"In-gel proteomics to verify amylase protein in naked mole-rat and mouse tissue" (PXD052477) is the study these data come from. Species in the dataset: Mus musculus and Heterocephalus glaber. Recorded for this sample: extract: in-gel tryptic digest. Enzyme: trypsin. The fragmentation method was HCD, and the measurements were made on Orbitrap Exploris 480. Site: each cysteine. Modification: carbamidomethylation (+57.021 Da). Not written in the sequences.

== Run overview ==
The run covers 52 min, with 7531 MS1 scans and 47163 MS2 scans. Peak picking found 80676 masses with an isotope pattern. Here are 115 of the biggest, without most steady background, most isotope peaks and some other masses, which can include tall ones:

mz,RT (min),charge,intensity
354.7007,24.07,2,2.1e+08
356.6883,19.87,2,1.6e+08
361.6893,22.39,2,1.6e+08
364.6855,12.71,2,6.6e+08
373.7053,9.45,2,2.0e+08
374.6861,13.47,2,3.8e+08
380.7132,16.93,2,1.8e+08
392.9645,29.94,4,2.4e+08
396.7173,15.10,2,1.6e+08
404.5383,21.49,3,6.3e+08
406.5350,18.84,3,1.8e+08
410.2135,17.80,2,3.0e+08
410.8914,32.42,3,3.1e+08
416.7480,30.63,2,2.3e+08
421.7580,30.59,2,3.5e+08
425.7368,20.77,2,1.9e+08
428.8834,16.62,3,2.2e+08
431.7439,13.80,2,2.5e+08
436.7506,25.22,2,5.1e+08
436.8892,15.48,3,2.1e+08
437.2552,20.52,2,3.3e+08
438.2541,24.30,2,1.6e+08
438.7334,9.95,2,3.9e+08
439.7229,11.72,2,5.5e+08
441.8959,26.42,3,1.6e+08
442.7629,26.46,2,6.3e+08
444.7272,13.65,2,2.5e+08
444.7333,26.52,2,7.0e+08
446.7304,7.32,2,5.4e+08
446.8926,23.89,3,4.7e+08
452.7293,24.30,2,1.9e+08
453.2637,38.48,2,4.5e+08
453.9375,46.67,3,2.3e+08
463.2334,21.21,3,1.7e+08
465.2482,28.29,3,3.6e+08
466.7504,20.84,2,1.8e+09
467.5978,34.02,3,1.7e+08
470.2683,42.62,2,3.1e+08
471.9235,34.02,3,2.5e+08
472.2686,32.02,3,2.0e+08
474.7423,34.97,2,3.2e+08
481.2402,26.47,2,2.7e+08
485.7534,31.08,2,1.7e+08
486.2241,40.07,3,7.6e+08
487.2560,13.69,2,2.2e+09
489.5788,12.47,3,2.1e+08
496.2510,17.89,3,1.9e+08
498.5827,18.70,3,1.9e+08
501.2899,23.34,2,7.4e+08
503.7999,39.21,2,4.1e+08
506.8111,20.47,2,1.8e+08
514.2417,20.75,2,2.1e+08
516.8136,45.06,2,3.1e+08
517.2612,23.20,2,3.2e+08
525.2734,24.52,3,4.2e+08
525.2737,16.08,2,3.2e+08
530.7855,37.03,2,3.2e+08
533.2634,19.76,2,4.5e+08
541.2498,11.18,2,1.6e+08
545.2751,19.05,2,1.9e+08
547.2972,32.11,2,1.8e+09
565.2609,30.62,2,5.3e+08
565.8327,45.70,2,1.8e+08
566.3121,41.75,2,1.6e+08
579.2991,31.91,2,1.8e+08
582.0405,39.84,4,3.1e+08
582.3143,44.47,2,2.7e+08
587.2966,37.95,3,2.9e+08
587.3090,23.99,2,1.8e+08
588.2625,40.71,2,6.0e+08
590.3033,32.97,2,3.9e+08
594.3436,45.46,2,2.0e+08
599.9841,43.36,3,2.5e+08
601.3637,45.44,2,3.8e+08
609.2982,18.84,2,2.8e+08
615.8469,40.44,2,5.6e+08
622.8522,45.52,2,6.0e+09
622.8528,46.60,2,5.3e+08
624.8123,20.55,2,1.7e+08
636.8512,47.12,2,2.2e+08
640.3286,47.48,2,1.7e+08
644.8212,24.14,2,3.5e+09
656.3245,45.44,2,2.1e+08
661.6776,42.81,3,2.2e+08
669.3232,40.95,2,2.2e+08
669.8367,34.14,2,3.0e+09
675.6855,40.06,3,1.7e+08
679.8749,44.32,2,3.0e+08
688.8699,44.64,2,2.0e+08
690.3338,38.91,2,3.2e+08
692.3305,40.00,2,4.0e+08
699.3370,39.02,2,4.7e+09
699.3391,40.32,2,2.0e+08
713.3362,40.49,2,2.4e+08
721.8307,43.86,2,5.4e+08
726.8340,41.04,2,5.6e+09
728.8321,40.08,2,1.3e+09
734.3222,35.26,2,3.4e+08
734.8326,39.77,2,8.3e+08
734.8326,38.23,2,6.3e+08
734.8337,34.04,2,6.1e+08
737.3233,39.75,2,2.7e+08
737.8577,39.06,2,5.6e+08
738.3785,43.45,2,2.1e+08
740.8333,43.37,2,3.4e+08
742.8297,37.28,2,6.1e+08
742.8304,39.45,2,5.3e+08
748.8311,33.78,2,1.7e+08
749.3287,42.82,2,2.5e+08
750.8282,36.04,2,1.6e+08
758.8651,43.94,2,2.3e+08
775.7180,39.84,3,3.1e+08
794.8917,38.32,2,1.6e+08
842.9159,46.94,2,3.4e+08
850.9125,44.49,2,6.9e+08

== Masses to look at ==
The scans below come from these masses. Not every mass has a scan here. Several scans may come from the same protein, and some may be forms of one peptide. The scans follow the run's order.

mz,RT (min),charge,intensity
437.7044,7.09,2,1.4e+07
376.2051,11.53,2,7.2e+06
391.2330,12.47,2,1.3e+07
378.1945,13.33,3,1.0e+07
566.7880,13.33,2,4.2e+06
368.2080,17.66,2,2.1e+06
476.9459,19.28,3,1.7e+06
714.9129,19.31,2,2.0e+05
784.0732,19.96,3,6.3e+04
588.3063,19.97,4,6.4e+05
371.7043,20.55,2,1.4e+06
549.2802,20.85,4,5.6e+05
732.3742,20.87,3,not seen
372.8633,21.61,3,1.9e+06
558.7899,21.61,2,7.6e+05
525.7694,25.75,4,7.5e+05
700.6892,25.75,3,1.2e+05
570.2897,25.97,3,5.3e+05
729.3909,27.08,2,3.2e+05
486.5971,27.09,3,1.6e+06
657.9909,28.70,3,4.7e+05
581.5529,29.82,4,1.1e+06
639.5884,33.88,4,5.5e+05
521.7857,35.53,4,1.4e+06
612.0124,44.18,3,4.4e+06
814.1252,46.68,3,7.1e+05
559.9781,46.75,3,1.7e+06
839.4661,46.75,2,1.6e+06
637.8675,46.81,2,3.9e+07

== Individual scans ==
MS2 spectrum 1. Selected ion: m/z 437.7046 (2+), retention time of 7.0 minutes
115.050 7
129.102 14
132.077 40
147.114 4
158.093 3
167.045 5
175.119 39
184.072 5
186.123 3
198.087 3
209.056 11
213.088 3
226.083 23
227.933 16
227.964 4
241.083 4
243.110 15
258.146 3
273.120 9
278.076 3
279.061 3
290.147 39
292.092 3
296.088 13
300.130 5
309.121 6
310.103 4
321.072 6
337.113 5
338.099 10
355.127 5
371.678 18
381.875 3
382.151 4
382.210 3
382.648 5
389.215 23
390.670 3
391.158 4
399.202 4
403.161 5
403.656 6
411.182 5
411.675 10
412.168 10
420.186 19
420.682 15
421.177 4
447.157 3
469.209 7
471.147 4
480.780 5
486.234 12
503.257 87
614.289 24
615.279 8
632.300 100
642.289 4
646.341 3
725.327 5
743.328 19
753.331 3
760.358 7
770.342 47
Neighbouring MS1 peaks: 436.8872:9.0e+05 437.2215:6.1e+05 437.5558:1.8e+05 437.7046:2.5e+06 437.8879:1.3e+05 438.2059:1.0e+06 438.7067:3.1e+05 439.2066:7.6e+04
Peaks accounted for:
y1	175.12
y2	290.15
y3	389.22
y4	503.26
y5	632.30
y6	760.36
b2	243.11
y1-NH3	158.09
y2-NH3	273.12
y4-NH3	486.23
y5-H2O	614.29
y5-NH3	615.28
y6-NH3	743.33
y6-H2O^2+	371.68
b2-NH3	226.08
b3-NH3	355.13
First choice: NQENVDR (99%)

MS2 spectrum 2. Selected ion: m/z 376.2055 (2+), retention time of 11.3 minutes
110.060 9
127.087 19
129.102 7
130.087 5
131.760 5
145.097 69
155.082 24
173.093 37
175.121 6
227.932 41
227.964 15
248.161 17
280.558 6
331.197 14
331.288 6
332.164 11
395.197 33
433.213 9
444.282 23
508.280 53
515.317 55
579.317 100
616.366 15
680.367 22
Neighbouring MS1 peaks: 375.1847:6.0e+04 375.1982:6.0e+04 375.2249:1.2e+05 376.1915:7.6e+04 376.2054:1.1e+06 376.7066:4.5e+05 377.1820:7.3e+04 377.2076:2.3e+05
Peaks accounted for:
y2	248.16
y3	395.20
y4	508.28
y5	579.32
y6	680.37
b2	173.09
y1-H2O	129.10
y1-NH3	130.09
y3-CH4SO	331.20
y4-CH4SO	444.28
y5-CH4SO	515.32
y6-CH4SO	616.37
b2-H2O	155.08
a2	145.10
internal ALM[Oxidation]	332.16
internal TALM[Oxidation]	433.21
First choice: ATALM[Oxidation]TK (99%)

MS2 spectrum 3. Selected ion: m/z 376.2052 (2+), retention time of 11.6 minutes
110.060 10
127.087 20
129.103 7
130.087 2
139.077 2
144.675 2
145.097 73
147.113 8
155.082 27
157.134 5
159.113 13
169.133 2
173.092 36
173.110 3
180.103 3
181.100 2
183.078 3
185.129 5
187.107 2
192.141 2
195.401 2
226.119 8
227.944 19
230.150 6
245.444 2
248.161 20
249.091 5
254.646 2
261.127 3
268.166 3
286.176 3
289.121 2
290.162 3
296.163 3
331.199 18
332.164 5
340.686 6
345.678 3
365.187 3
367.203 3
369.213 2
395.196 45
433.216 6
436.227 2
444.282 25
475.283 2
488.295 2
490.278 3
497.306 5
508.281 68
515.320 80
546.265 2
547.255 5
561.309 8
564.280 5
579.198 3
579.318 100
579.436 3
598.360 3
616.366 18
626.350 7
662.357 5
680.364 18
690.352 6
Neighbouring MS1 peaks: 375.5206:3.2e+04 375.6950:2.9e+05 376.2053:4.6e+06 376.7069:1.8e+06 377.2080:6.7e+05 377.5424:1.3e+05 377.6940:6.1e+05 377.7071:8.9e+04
Same precursor as scan 2 and at about the same time. Recurring here: that scan's b2, y2, y3, y4, y5 and y6.
Peaks accounted for:
y1	147.11
y2	248.16
y3	395.20
y4	508.28
y4^2+	254.65
y5	579.32
y5^2+	290.16
y6	680.36
y6^2+	340.69
b2	173.09
y1-H2O	129.10
y1-NH3	130.09
y2-H2O	230.15
y3-CH4SO	331.20
y4-CH4SO	444.28
y5-CH4SO	515.32
y5-H2O	561.31
y6-CH4SO	616.37
y6-H2O	662.36
b2-H2O	155.08
b3-H2O	226.12
a2	145.10
prec-H2O^2+	367.20
internal AL-CO	157.13
internal AL	185.13
internal M[Oxidation]T	249.09
internal LM[Oxidation]	261.13
internal TAL-H2O	268.17
internal TAL	286.18
internal ALM[Oxidation]	332.16
First choice: ATALM[Oxidation]TK (99%)

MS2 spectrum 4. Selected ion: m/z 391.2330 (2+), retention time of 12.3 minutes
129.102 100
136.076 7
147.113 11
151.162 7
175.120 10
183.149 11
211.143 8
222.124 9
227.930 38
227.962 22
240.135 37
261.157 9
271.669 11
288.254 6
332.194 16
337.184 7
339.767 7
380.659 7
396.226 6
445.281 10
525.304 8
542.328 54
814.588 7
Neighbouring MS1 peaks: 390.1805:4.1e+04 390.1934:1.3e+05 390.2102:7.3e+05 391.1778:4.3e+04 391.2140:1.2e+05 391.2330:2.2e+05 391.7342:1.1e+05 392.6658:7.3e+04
Peaks accounted for:
y1	147.11
y2	261.16
y3	332.19
y4	445.28
y5	542.33
y5^2+	271.67
b2	240.14
b3	337.18
y1-H2O	129.10
y5-NH3	525.30
b2-H2O	222.12
internal PL-CO	183.15
internal PL	211.14
internal PLAN	396.23
First choice: [Gln->pyro-Glu]-QKPLANK (99%)

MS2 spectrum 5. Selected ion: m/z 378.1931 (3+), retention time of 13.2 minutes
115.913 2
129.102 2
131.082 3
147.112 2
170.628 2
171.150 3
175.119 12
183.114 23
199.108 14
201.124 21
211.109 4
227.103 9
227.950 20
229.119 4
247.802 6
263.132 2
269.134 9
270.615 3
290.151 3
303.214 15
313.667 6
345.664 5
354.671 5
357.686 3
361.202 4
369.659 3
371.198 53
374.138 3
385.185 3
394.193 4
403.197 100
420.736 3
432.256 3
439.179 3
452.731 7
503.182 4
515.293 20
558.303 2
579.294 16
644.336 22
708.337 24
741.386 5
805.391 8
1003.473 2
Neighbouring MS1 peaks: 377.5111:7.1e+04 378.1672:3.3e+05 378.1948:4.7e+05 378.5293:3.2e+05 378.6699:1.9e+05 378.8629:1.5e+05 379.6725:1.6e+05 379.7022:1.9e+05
Peaks accounted for:
y1	175.12
y2	303.21
y3	432.26
y4	579.29
y4^2+	290.15
y5	708.34
y5^2+	354.67
y6	805.39
y6^2+	403.20
y6^3+	269.13
y7^2+	452.73
b2	229.12
y4-CH4SO	515.29
y5-CH4SO	644.34
y5-H2O^2+	345.66
y6-CH4SO	741.39
y6-CH4SO^2+	371.20
y6-H2O^2+	394.19
y7-CH4SO^2+	420.74
b2-H2O	211.11
a2	201.12
internal PE-CO	199.11
internal PE	227.10
internal PEM[Oxidation]	374.14
internal PEM[Oxidation]E	503.18
First choice: EVVPEM[Oxidation]EKR (99%)

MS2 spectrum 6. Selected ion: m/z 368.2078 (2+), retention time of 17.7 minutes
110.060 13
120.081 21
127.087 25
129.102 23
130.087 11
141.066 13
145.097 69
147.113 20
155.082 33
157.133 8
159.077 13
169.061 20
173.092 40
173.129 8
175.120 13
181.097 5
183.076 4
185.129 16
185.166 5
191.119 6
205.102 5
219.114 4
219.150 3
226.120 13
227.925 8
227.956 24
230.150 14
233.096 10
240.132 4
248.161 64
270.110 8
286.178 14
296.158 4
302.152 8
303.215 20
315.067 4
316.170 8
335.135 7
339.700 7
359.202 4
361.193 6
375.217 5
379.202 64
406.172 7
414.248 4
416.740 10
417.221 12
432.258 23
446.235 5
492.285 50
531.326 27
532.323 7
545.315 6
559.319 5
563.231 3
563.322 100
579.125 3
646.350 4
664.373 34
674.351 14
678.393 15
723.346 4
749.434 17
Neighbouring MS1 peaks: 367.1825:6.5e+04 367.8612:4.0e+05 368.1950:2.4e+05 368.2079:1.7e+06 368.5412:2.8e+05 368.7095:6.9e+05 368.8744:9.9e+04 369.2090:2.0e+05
Relative to scan 3, the neutral mass is about 15.99 Da lighter. The peaks in common include that scan's b2, y1 and y2. Shifted by that mass: scan 3's y3 to 379.20, y4 to 492.29, y5 to 563.32, y6 to 664.37.
Peaks accounted for:
y1	147.11
y2	248.16
y3	379.20
y4	492.29
y5	563.32
y6	664.37
b2	173.09
y1-H2O	129.10
y1-NH3	130.09
y2-H2O	230.15
y3-H2O	361.19
y5-H2O	545.32
b2-H2O	155.08
b3-H2O	226.12
a2	145.10
prec-H2O^2+	359.20
internal AL-CO	157.13
internal AL	185.13
internal MT-CO	205.10
internal MT	233.10
internal TAL	286.18
internal ALM	316.17
First choice: ATALMTK (99%)

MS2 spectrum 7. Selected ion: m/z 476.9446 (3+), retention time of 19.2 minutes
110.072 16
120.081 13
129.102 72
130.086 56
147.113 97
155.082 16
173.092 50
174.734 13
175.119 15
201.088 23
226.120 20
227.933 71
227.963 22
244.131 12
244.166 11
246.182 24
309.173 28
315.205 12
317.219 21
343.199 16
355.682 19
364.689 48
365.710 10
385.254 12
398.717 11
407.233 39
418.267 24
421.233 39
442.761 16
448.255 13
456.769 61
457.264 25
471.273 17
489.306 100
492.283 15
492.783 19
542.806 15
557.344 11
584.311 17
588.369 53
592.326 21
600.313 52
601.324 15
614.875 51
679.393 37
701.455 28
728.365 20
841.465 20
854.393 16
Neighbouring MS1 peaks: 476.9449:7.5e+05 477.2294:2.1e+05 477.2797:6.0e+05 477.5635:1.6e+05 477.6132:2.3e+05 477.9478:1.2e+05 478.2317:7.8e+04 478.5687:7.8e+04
Peaks accounted for:
y1	147.11
y2	246.18
y3	317.22
y4	418.27
y5	489.31
y6	588.37
y7	701.46
y11^2+	614.88
y12^2+	679.39
b2	201.09
b5	600.31
b6	728.37
b6^2+	364.69
b7	841.47
b7^2+	421.23
b11^2+	592.33
y1-H2O	129.10
y1-NH3	130.09
b6-H2O^2+	355.68
a2	173.09
prec-NH3^3+	471.27
internal ATA-H2O	226.12
internal ATA	244.13
internal VATA	343.20
First choice: AEDRKQLVATAVK (99%)

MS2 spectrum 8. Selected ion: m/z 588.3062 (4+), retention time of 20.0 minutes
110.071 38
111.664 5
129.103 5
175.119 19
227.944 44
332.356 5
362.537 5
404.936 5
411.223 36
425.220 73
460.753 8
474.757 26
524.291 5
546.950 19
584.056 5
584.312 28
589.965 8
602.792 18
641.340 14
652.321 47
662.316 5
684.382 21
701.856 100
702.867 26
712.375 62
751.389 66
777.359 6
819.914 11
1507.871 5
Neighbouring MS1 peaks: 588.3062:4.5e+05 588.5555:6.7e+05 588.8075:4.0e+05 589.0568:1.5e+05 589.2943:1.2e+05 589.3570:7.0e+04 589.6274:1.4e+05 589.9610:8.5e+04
Peaks accounted for:
y1	175.12
y10^2+	602.79
y11^2+	652.32
y12^2+	701.86
y13^2+	751.39
y14^2+	819.91
y14^3+	546.95
b5	584.31
b6	641.34
b7	712.38
b8^2+	425.22
b9^2+	474.76
b10^2+	524.29
a7	684.38
prec-NH3^4+	584.06
imm(H)	110.07
First choice: RLAQDGAHVVVSSRNQENVDR (90%)

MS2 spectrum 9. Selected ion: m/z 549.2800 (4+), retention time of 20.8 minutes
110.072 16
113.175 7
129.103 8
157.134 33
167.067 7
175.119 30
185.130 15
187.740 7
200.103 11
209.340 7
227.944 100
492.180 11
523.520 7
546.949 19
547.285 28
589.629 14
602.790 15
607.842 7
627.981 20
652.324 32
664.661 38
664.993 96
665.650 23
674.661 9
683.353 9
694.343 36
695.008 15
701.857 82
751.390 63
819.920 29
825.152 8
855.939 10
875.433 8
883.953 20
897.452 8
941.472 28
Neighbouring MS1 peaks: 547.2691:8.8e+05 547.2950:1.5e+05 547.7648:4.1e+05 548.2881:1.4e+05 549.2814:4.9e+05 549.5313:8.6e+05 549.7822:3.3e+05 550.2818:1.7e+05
Relative to scan 8, this peptide measures about 156.10 Da lighter. Recurring here: scan 8's y1, y10^2+, y11^2+, y12^2+, y13^2+, y14^2+ and y14^3+.
Peaks accounted for:
y1	175.12
y10^2+	602.79
y11^2+	652.32
y12^2+	701.86
y13^2+	751.39
y14^2+	819.92
y14^3+	546.95
y16^2+	883.95
y16^3+	589.63
y17^2+	941.47
y17^3+	627.98
y19^3+	694.34
b2	185.13
y16-NH3^2+	875.43
a2	157.13
internal AQ	200.10
imm(H)	110.07
y14^3+ 13C	547.29
First choice: LAQDGAHVVVSSRNQENVDR (99%)

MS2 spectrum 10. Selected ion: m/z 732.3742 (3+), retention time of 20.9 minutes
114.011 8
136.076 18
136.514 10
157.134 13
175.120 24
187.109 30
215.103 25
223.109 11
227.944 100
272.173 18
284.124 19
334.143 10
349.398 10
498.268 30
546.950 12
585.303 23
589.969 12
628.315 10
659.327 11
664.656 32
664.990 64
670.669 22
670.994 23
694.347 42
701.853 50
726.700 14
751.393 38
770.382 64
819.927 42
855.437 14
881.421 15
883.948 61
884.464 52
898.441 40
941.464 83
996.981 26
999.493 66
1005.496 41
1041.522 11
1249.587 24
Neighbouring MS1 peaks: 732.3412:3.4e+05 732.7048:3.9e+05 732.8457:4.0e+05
Peaks accounted for:
y1	175.12
y12^2+	701.85
y13^2+	751.39
y14^2+	819.93
y15^2+	855.44
y16^2+	883.95
y17^2+	941.46
y18^2+	1005.50
y18^3+	670.67
y19^3+	694.35
y18-NH3^2+	996.98
a2	157.13
First choice: LAQDGAHVVVSSRNQENVDR with an M+1 precursor (90%)

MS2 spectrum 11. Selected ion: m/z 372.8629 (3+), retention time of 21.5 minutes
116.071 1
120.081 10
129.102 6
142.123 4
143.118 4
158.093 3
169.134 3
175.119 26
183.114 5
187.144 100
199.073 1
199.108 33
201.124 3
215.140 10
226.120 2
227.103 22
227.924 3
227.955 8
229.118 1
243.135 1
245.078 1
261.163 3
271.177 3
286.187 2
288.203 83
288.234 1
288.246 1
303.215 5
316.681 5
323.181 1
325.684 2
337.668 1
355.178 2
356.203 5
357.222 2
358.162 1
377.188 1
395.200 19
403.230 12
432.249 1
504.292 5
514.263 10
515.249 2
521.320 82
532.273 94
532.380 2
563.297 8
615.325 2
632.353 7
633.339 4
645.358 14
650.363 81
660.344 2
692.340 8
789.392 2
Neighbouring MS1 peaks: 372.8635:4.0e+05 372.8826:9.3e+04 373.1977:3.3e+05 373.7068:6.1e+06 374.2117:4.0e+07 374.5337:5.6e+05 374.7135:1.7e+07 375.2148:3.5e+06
Compared with scan 5, this peptide measures about 15.99 Da lighter. The peaks in common include scan 5's b2, y1 and y2. Moved by the same mass, divided by the ion's charge: scan 5's y4 to 563.30, y5 to 692.34, y6 to 789.39, y6^2+ to 395.20.
Peaks accounted for:
y1	175.12
y2	303.22
y4	563.30
y5	692.34
y6	789.39
y6^2+	395.20
b2	229.12
y1-NH3	158.09
y2-NH3	286.19
y5-H2O^2+	337.67
a2	201.12
First choice: EVVPEMEKR (90%)

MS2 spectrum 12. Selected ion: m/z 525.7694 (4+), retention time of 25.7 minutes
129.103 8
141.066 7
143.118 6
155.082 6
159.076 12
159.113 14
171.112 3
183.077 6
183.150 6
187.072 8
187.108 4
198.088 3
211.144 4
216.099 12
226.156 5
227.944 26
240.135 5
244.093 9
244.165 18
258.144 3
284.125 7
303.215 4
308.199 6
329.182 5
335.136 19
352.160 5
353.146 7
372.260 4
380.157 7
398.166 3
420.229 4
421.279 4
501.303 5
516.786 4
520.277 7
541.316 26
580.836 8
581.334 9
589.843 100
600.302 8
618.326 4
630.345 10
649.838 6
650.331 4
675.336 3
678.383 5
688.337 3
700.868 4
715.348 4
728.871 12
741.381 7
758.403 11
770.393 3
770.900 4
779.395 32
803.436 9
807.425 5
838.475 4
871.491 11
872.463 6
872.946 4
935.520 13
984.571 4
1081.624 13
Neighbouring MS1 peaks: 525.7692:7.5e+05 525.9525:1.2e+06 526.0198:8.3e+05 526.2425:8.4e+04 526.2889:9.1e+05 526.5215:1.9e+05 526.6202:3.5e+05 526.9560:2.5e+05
Peaks accounted for:
y2	303.22
y5	618.33
y7	803.44
y10^2+	600.30
y11^2+	649.84
y13^2+	728.87
y14^2+	779.40
b2	187.07
b3	244.09
y1-H2O	129.10
y14-H2O^2+	770.39
a2	159.08
a3	216.10
internal GLS-H2O	240.14
internal GLS	258.14
internal KAE	329.18
y14-H2O^2+ 13C	770.90
First choice: GEGLSVTGTVCHVGKAEDRK (99%)

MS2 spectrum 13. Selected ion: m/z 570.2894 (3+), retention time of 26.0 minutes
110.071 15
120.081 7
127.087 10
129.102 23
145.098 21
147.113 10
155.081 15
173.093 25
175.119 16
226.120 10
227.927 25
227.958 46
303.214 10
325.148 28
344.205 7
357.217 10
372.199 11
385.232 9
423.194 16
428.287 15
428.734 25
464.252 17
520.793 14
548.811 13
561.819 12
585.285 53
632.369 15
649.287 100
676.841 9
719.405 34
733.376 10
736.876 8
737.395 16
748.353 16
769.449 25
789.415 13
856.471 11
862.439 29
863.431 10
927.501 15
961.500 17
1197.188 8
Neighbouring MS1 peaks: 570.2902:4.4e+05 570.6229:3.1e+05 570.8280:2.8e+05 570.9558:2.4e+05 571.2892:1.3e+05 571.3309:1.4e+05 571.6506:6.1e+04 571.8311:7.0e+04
Relative to scan 3, this peptide measures about 957.45 Da heavier. Recurring here: scan 3's b2 and y1. Moved by the same mass, divided by the ion's charge: that scan's y4^2+ to 733.38 (y12^2+ here).
Peaks accounted for:
y1	147.11
y3	423.19
y5	649.29
y5^2+	325.15
y6	748.35
y12^2+	733.38
b2	173.09
b4	357.22
b8	862.44
b9	961.50
y1-H2O	129.10
y5-CH4SO	585.29
b2-H2O	155.08
b3-H2O	226.12
a2	145.10
First choice: ATALM[Oxidation]TKEVVPEM[Oxidation]EK (99%)

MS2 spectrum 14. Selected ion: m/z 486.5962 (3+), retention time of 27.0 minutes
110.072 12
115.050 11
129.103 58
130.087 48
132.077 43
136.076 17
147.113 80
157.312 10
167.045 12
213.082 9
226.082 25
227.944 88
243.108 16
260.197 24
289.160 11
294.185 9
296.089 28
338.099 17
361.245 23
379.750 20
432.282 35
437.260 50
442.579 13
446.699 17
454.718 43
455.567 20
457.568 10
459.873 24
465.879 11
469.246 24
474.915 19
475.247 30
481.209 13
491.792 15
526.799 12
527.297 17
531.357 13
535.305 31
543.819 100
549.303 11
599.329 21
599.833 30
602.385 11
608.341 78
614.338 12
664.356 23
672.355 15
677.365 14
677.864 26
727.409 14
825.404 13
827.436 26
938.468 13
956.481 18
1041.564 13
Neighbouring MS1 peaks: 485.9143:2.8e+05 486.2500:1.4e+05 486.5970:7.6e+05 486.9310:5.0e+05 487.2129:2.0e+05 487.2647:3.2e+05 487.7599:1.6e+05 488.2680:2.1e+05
Peaks accounted for:
y1	147.11
y2	260.20
y3	361.25
y4	432.28
y5	531.36
y6	602.39
y7^2+	379.75
y8^2+	437.26
y10^2+	543.82
y11^2+	608.34
b2	243.11
y1-H2O	129.10
y1-NH3	130.09
y10-NH3^2+	535.31
y11-H2O^2+	599.33
y11-NH3^2+	599.83
b2-NH3	226.08
First choice: NQENVDRAVATLK (99%)

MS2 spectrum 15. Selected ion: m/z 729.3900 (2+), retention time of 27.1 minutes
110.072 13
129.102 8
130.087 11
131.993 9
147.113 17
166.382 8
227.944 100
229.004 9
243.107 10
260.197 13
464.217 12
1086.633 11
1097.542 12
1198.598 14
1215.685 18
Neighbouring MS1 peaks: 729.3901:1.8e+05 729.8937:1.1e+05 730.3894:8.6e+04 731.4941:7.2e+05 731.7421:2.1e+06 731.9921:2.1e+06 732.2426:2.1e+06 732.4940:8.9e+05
Same neutral mass as scan 14, in a different charge state and at about the same time. Shared peaks include scan 14's b2, y1 and y2.
Peaks accounted for:
y1	147.11
y2	260.20
y10	1086.63
y11	1215.69
b2	243.11
b8^2+	464.22
b10	1097.54
b11	1198.60
y1-H2O	129.10
y1-NH3	130.09
First choice: NQENVDRAVATLK (99%)

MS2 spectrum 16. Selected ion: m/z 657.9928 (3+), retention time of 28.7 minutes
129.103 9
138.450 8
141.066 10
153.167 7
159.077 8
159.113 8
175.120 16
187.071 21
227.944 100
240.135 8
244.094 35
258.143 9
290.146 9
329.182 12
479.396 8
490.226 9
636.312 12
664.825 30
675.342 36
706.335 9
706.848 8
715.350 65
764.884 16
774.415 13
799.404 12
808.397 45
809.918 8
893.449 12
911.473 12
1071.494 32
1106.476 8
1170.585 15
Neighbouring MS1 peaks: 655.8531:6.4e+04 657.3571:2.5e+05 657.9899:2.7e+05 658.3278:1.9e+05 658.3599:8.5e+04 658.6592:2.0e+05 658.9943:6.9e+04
Relative to scan 12, the neutral mass is about 128.09 Da lighter. Recurring here: scan 12's b2 and b3. Shifted by that mass, divided by the ion's charge: that scan's y2 to 175.12 (y1 here), y5 to 490.23 (y4 here), y7 to 675.34 (y6 here), y13^2+ to 664.83 (y12^2+ here), y14^2+ to 715.35 (y13^2+ here).
Peaks accounted for:
y1	175.12
y2	290.15
y4	490.23
y6	675.34
y7	774.42
y8	911.47
y9	1071.49
y10	1170.59
y11^2+	636.31
y12^2+	664.83
y13^2+	715.35
y14^2+	764.88
y15^2+	808.40
y17^2+	893.45
b2	187.07
b3	244.09
y13-H2O^2+	706.34
y15-H2O^2+	799.40
a2	159.08
internal KAE	329.18
First choice: GEGLSVTGTVCHVGKAEDR (99%)

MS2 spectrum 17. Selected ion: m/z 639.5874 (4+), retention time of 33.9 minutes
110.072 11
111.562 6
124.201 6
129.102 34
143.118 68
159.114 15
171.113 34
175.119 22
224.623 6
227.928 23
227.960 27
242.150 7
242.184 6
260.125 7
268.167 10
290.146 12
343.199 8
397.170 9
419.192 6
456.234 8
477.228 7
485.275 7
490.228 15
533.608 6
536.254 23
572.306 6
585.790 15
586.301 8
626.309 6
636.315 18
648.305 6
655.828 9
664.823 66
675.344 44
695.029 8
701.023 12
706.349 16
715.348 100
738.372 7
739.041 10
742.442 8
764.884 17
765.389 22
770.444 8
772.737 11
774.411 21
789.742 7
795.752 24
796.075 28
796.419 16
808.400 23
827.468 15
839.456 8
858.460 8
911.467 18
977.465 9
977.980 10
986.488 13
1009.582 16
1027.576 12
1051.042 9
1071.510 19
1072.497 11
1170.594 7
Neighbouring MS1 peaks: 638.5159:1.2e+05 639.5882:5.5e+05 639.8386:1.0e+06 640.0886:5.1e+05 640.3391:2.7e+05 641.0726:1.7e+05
Against scan 16, the neutral mass is about 583.36 Da heavier. The peaks in common include scan 16's y7, y8, y9, y11^2+, y12^2+, y13^2+, y14^2+ and y15^2+. Moved by the same mass: scan 16's b2 to 770.44 (b8 here), b3 to 827.47 (b9 here).
Peaks accounted for:
y1	175.12
y2	290.15
y3	419.19
y4	490.23
y6	675.34
y7	774.41
y8	911.47
y8^2+	456.23
y9	1071.51
y9^2+	536.25
y10^2+	585.79
y11^2+	636.32
y12^2+	664.82
y13^2+	715.35
y13^3+	477.23
y14^2+	764.88
y15^2+	808.40
y19^2+	986.49
y23^3+	795.75
b2	171.11
b3	242.15
b4	343.20
b8	770.44
b9	827.47
b11	1027.58
y12-H2O^2+	655.83
y13-H2O^2+	706.35
y19-H2O^2+	977.47
y19-NH3^2+	977.98
b11-H2O	1009.58
a2	143.12
internal TGT	260.13
internal VCH	397.17
imm(H)	110.07
y14^2+ 13C	765.39
First choice: AVATLKGEGLSVTGTVCHVGKAEDR (99%)

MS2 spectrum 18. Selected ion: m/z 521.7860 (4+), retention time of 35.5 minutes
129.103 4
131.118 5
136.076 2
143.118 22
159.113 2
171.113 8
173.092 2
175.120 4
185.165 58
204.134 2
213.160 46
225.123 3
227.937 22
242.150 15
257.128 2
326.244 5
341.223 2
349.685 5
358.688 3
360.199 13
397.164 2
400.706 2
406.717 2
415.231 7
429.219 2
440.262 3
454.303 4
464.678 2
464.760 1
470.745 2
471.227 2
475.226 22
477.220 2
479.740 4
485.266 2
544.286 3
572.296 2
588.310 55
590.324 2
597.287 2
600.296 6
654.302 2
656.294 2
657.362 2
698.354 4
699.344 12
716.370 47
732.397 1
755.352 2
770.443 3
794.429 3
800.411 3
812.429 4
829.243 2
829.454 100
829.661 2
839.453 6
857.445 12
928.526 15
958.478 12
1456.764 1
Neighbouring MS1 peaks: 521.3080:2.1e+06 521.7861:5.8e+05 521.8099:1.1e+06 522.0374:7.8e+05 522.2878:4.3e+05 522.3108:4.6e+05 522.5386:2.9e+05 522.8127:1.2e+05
Compared with scan 17, the neutral mass is about 471.21 Da lighter. Shared peaks include that scan's b2, b3 and b8. Moved by the same mass, divided by the ion's charge: that scan's y6 to 204.13 (y2 here), y8 to 440.26 (y4 here), y9 to 600.30 (y5 here), y11^2+ to 400.71 (y7^2+ here), y12^2+ to 429.22 (y8^2+ here).
Peaks accounted for:
y2	204.13
y4	440.26
y5	600.30
y7	800.41
y7^2+	400.71
y8^2+	429.22
y9	958.48
y9^2+	479.74
b2	171.11
b3	242.15
b8	770.44
y1-H2O	129.10
y9-NH3^2+	471.23
a2	143.12
First choice: AVATLKGEGLSVTGTVCHVGK (90%)
Probably mixed in: IVLQIDNAR (2+), giving y1 175.12, b2 213.16, b3 326.24, y3 360.20, b4 454.30, y4 475.23, y5 588.31, y6 716.37, y7 829.45, y8 928.53

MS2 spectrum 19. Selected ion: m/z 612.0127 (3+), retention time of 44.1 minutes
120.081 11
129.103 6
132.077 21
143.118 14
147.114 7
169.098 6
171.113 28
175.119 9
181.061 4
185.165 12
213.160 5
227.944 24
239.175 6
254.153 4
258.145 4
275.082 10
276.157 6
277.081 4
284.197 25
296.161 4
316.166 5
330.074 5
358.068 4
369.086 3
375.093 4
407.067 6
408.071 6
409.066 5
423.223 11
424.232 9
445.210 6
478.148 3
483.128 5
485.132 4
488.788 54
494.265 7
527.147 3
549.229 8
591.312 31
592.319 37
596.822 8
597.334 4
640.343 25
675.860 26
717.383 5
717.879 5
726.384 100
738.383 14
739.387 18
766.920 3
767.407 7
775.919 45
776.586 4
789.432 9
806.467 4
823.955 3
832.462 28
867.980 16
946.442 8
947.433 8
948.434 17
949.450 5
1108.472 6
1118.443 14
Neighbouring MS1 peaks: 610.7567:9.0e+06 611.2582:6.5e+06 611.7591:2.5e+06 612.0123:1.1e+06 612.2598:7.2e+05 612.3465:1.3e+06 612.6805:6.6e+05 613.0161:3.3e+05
Peaks accounted for:
y1	175.12
y7	806.47
y9^2+	488.79
y11^2+	596.82
y12^2+	640.34
y13^2+	675.86
y14^2+	726.38
y15^2+	775.92
y16^2+	832.46
y17^2+	867.98
b2	171.11
b3	284.20
y7-NH3	789.43
y14-H2O^2+	717.38
y15-H2O^2+	766.92
y15-NH3^2+	767.41
y16-NH3^2+	823.96
a2	143.12
internal LV-CO	185.17
internal LV	213.16
imm(F)	120.08
y14-H2O^2+ 13C	717.88
First choice: VALVTASTDGIGFAISRR (99%)

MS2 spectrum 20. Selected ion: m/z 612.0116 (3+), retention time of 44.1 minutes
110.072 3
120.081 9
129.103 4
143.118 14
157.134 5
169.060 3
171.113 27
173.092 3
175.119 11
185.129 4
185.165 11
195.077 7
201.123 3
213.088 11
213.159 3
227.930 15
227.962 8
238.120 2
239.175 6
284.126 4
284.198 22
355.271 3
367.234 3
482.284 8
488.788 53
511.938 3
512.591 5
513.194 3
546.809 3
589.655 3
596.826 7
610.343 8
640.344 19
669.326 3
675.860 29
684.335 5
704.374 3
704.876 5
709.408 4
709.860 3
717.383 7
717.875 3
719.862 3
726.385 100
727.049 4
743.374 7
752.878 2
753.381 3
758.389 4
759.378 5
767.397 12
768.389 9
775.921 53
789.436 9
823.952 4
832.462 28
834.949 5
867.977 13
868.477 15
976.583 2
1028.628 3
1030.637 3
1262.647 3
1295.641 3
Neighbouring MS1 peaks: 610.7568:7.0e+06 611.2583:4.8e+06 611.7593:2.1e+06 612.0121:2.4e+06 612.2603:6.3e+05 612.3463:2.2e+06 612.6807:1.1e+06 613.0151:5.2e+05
The same precursor as scan 19 and at about the same time. Shared peaks include that scan's y9^2+, y11^2+, y12^2+, y13^2+, y14^2+, y15^2+, y16^2+ and y17^2+.
Peaks accounted for:
y1	175.12
y9^2+	488.79
y11^2+	596.83
y12^2+	640.34
y13^2+	675.86
y14^2+	726.39
y15^2+	775.92
y16^2+	832.46
y17^2+	867.98
b2	171.11
b3	284.20
y7-NH3	789.44
y12-NH3	1262.65
y14-H2O^2+	717.38
y14-NH3^2+	717.88
y16-NH3^2+	823.95
a2	143.12
internal AL-CO	157.13
internal TA	173.09
internal AL	185.13
internal LV-CO	185.17
internal VT	201.12
internal LV	213.16
imm(F)	120.08
y17^2+ 13C	868.48
First choice: VALVTASTDGIGFAISRR (99%)

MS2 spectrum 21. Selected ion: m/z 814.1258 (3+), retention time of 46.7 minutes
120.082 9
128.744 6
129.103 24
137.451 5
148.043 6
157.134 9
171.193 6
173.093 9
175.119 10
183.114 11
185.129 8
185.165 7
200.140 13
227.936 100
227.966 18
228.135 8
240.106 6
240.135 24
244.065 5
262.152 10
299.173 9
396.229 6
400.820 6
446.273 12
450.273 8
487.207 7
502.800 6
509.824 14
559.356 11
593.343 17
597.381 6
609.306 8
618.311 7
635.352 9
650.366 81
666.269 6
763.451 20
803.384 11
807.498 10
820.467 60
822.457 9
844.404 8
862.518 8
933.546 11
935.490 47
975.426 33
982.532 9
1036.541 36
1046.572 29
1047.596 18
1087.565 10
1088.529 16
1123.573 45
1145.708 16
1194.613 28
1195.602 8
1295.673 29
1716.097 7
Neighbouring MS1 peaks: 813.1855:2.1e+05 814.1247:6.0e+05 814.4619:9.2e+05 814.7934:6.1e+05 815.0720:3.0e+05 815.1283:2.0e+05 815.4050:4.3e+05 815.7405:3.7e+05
Peaks accounted for:
y1	175.12
y2	262.15
y4	446.27
y5	593.34
y6	650.37
y8	820.47
y9	935.49
y10	1036.54
y11	1123.57
y12	1194.61
y13	1295.67
b2	240.14
b4	450.27
b6	635.35
b7	763.45
b8	862.52
b9	933.55
b11	1145.71
internal LA-CO	157.13
internal TA	173.09
internal LA	185.13
internal GIG	228.14
internal LAN	299.17
imm(F)	120.08
First choice: [Gln->pyro-Glu]-QKPLANKVALVTASTDGIGFAISR (99%)

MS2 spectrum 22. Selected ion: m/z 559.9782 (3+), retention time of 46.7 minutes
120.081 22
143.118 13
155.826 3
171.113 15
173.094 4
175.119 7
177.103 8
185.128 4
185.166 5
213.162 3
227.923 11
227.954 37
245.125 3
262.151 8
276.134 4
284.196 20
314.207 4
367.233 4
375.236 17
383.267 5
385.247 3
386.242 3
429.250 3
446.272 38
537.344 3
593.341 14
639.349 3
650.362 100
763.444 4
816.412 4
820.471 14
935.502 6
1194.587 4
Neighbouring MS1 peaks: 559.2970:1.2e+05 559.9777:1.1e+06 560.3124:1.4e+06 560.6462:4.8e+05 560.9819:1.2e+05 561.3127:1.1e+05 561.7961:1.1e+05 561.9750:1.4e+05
Against scan 20, this peptide measures about 156.10 Da lighter. The peaks in common include that scan's b2, b3 and y1.
Peaks accounted for:
y1	175.12
y2	262.15
y3	375.24
y4	446.27
y5	593.34
y6	650.36
y7	763.44
y8	820.47
y9	935.50
b2	171.11
b3	284.20
b4	383.27
y2-NH3	245.13
y4-NH3	429.25
b6-H2O	537.34
a2	143.12
internal TA	173.09
internal AL	185.13
internal LV-CO	185.17
internal LV	213.16
internal GFA	276.13
internal LVT	314.21
internal ALVT	385.25
imm(F)	120.08
First choice: VALVTASTDGIGFAISR (99%)

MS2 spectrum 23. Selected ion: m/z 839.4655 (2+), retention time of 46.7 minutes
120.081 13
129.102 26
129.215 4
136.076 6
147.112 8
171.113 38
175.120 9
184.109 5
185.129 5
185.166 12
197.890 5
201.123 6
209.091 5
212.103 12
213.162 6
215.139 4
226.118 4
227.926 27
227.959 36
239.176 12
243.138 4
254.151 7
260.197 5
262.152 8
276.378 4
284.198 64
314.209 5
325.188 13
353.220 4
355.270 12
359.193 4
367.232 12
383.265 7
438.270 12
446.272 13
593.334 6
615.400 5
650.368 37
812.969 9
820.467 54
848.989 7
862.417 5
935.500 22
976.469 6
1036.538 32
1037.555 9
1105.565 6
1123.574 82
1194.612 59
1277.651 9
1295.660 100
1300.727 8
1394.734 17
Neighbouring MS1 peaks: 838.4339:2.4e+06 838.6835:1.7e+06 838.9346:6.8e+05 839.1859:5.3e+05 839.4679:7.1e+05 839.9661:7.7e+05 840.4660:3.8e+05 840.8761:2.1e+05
The same neutral mass as scan 22, at another charge and at about the same time. The peaks in common include that scan's b4, y1, y2, y4, y5, y6, y8 and y9.
Peaks accounted for:
y1	175.12
y2	262.15
y4	446.27
y5	593.33
y6	650.37
y8	820.47
y9	935.50
y10	1036.54
y11	1123.57
y12	1194.61
y13	1295.66
y14	1394.73
b2	171.11
b3	284.20
b4	383.27
y11-H2O	1105.57
y13-H2O	1277.65
a4	355.27
internal AL	185.13
internal LV-CO	185.17
internal VT	201.12
internal LV	213.16
internal LVT	314.21
internal VTAS	359.19
imm(F)	120.08
First choice: VALVTASTDGIGFAISR (99%)

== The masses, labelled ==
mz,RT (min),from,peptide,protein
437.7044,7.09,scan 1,NQENVDR,Dehydrogenase/reductase SDR family member 4 (A0AAX6RNX4)
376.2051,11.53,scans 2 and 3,ATALM[Oxidation]TK,Dehydrogenase/reductase SDR family member 4 (A0AAX6RNX4)
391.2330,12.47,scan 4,[Gln->pyro-Glu]-QKPLANK,Dehydrogenase/reductase SDR family member 4 (A0AAX6RNX4)
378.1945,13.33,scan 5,EVVPEM[Oxidation]EKR,Dehydrogenase/reductase SDR family member 4 (A0AAX6RNX4)
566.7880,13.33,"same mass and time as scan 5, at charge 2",EVVPEM[Oxidation]EKR,Dehydrogenase/reductase SDR family member 4 (A0AAX6RNX4)
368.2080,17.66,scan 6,ATALMTK,Dehydrogenase/reductase SDR family member 4 (A0AAX6RNX4)
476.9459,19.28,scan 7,AEDRKQLVATAVK,Dehydrogenase/reductase SDR family member 4 (A0AAX6RNX4)
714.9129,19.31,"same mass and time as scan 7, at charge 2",AEDRKQLVATAVK,Dehydrogenase/reductase SDR family member 4 (A0AAX6RNX4)
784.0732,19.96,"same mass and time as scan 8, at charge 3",RLAQDGAHVVVSSRNQENVDR,Dehydrogenase/reductase SDR family member 4 (A0AAX6RNX4)
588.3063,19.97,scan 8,RLAQDGAHVVVSSRNQENVDR,Dehydrogenase/reductase SDR family member 4 (A0AAX6RNX4)
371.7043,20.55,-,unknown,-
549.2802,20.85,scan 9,LAQDGAHVVVSSRNQENVDR,Dehydrogenase/reductase SDR family member 4 (A0AAX6RNX4)
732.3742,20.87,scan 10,LAQDGAHVVVSSRNQENVDR with an M+1 precursor,Dehydrogenase/reductase SDR family member 4 (A0AAX6RNX4)
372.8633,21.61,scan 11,EVVPEMEKR,Dehydrogenase/reductase SDR family member 4 (A0AAX6RNX4)
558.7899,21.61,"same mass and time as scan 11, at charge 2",EVVPEMEKR,Dehydrogenase/reductase SDR family member 4 (A0AAX6RNX4)
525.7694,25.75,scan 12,GEGLSVTGTVCHVGKAEDRK,Dehydrogenase/reductase SDR family member 4 (A0AAX6RNX4)
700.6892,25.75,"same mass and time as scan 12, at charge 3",GEGLSVTGTVCHVGKAEDRK,Dehydrogenase/reductase SDR family member 4 (A0AAX6RNX4)
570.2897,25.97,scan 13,ATALM[Oxidation]TKEVVPEM[Oxidation]EK,Dehydrogenase/reductase SDR family member 4 (A0AAX6RNX4)
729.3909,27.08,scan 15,NQENVDRAVATLK,Dehydrogenase/reductase SDR family member 4 (A0AAX6RNX4)
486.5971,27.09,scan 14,NQENVDRAVATLK,Dehydrogenase/reductase SDR family member 4 (A0AAX6RNX4)
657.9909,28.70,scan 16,GEGLSVTGTVCHVGKAEDR,Dehydrogenase/reductase SDR family member 4 (A0AAX6RNX4)
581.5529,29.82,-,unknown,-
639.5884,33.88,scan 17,AVATLKGEGLSVTGTVCHVGKAEDR,Dehydrogenase/reductase SDR family member 4 (A0AAX6RNX4)
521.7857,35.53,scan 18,AVATLKGEGLSVTGTVCHVGK,Dehydrogenase/reductase SDR family member 4 (A0AAX6RNX4)
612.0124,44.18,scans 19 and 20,VALVTASTDGIGFAISRR,Dehydrogenase/reductase SDR family member 4 (A0AAX6RNX4)
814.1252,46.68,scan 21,[Gln->pyro-Glu]-QKPLANKVALVTASTDGIGFAISR,Dehydrogenase/reductase SDR family member 4 (A0AAX6RNX4)
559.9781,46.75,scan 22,VALVTASTDGIGFAISR,Dehydrogenase/reductase SDR family member 4 (A0AAX6RNX4)
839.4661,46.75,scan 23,VALVTASTDGIGFAISR,Dehydrogenase/reductase SDR family member 4 (A0AAX6RNX4)
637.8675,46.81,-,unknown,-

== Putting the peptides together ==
- Scans 1, 2, 3, 4, 5, 6, 7, 8, 9, 10, 11, 12, 13, 14, 15, 16, 17, 18, 19, 20, 21, 22 and 23: 16 peptides of Dehydrogenase/reductase SDR family member 4 (LOC101708169, A0AAX6RNX4, Heterocephalus glaber). These scans cover residues 28-106 and 145-160 of its 282 residues.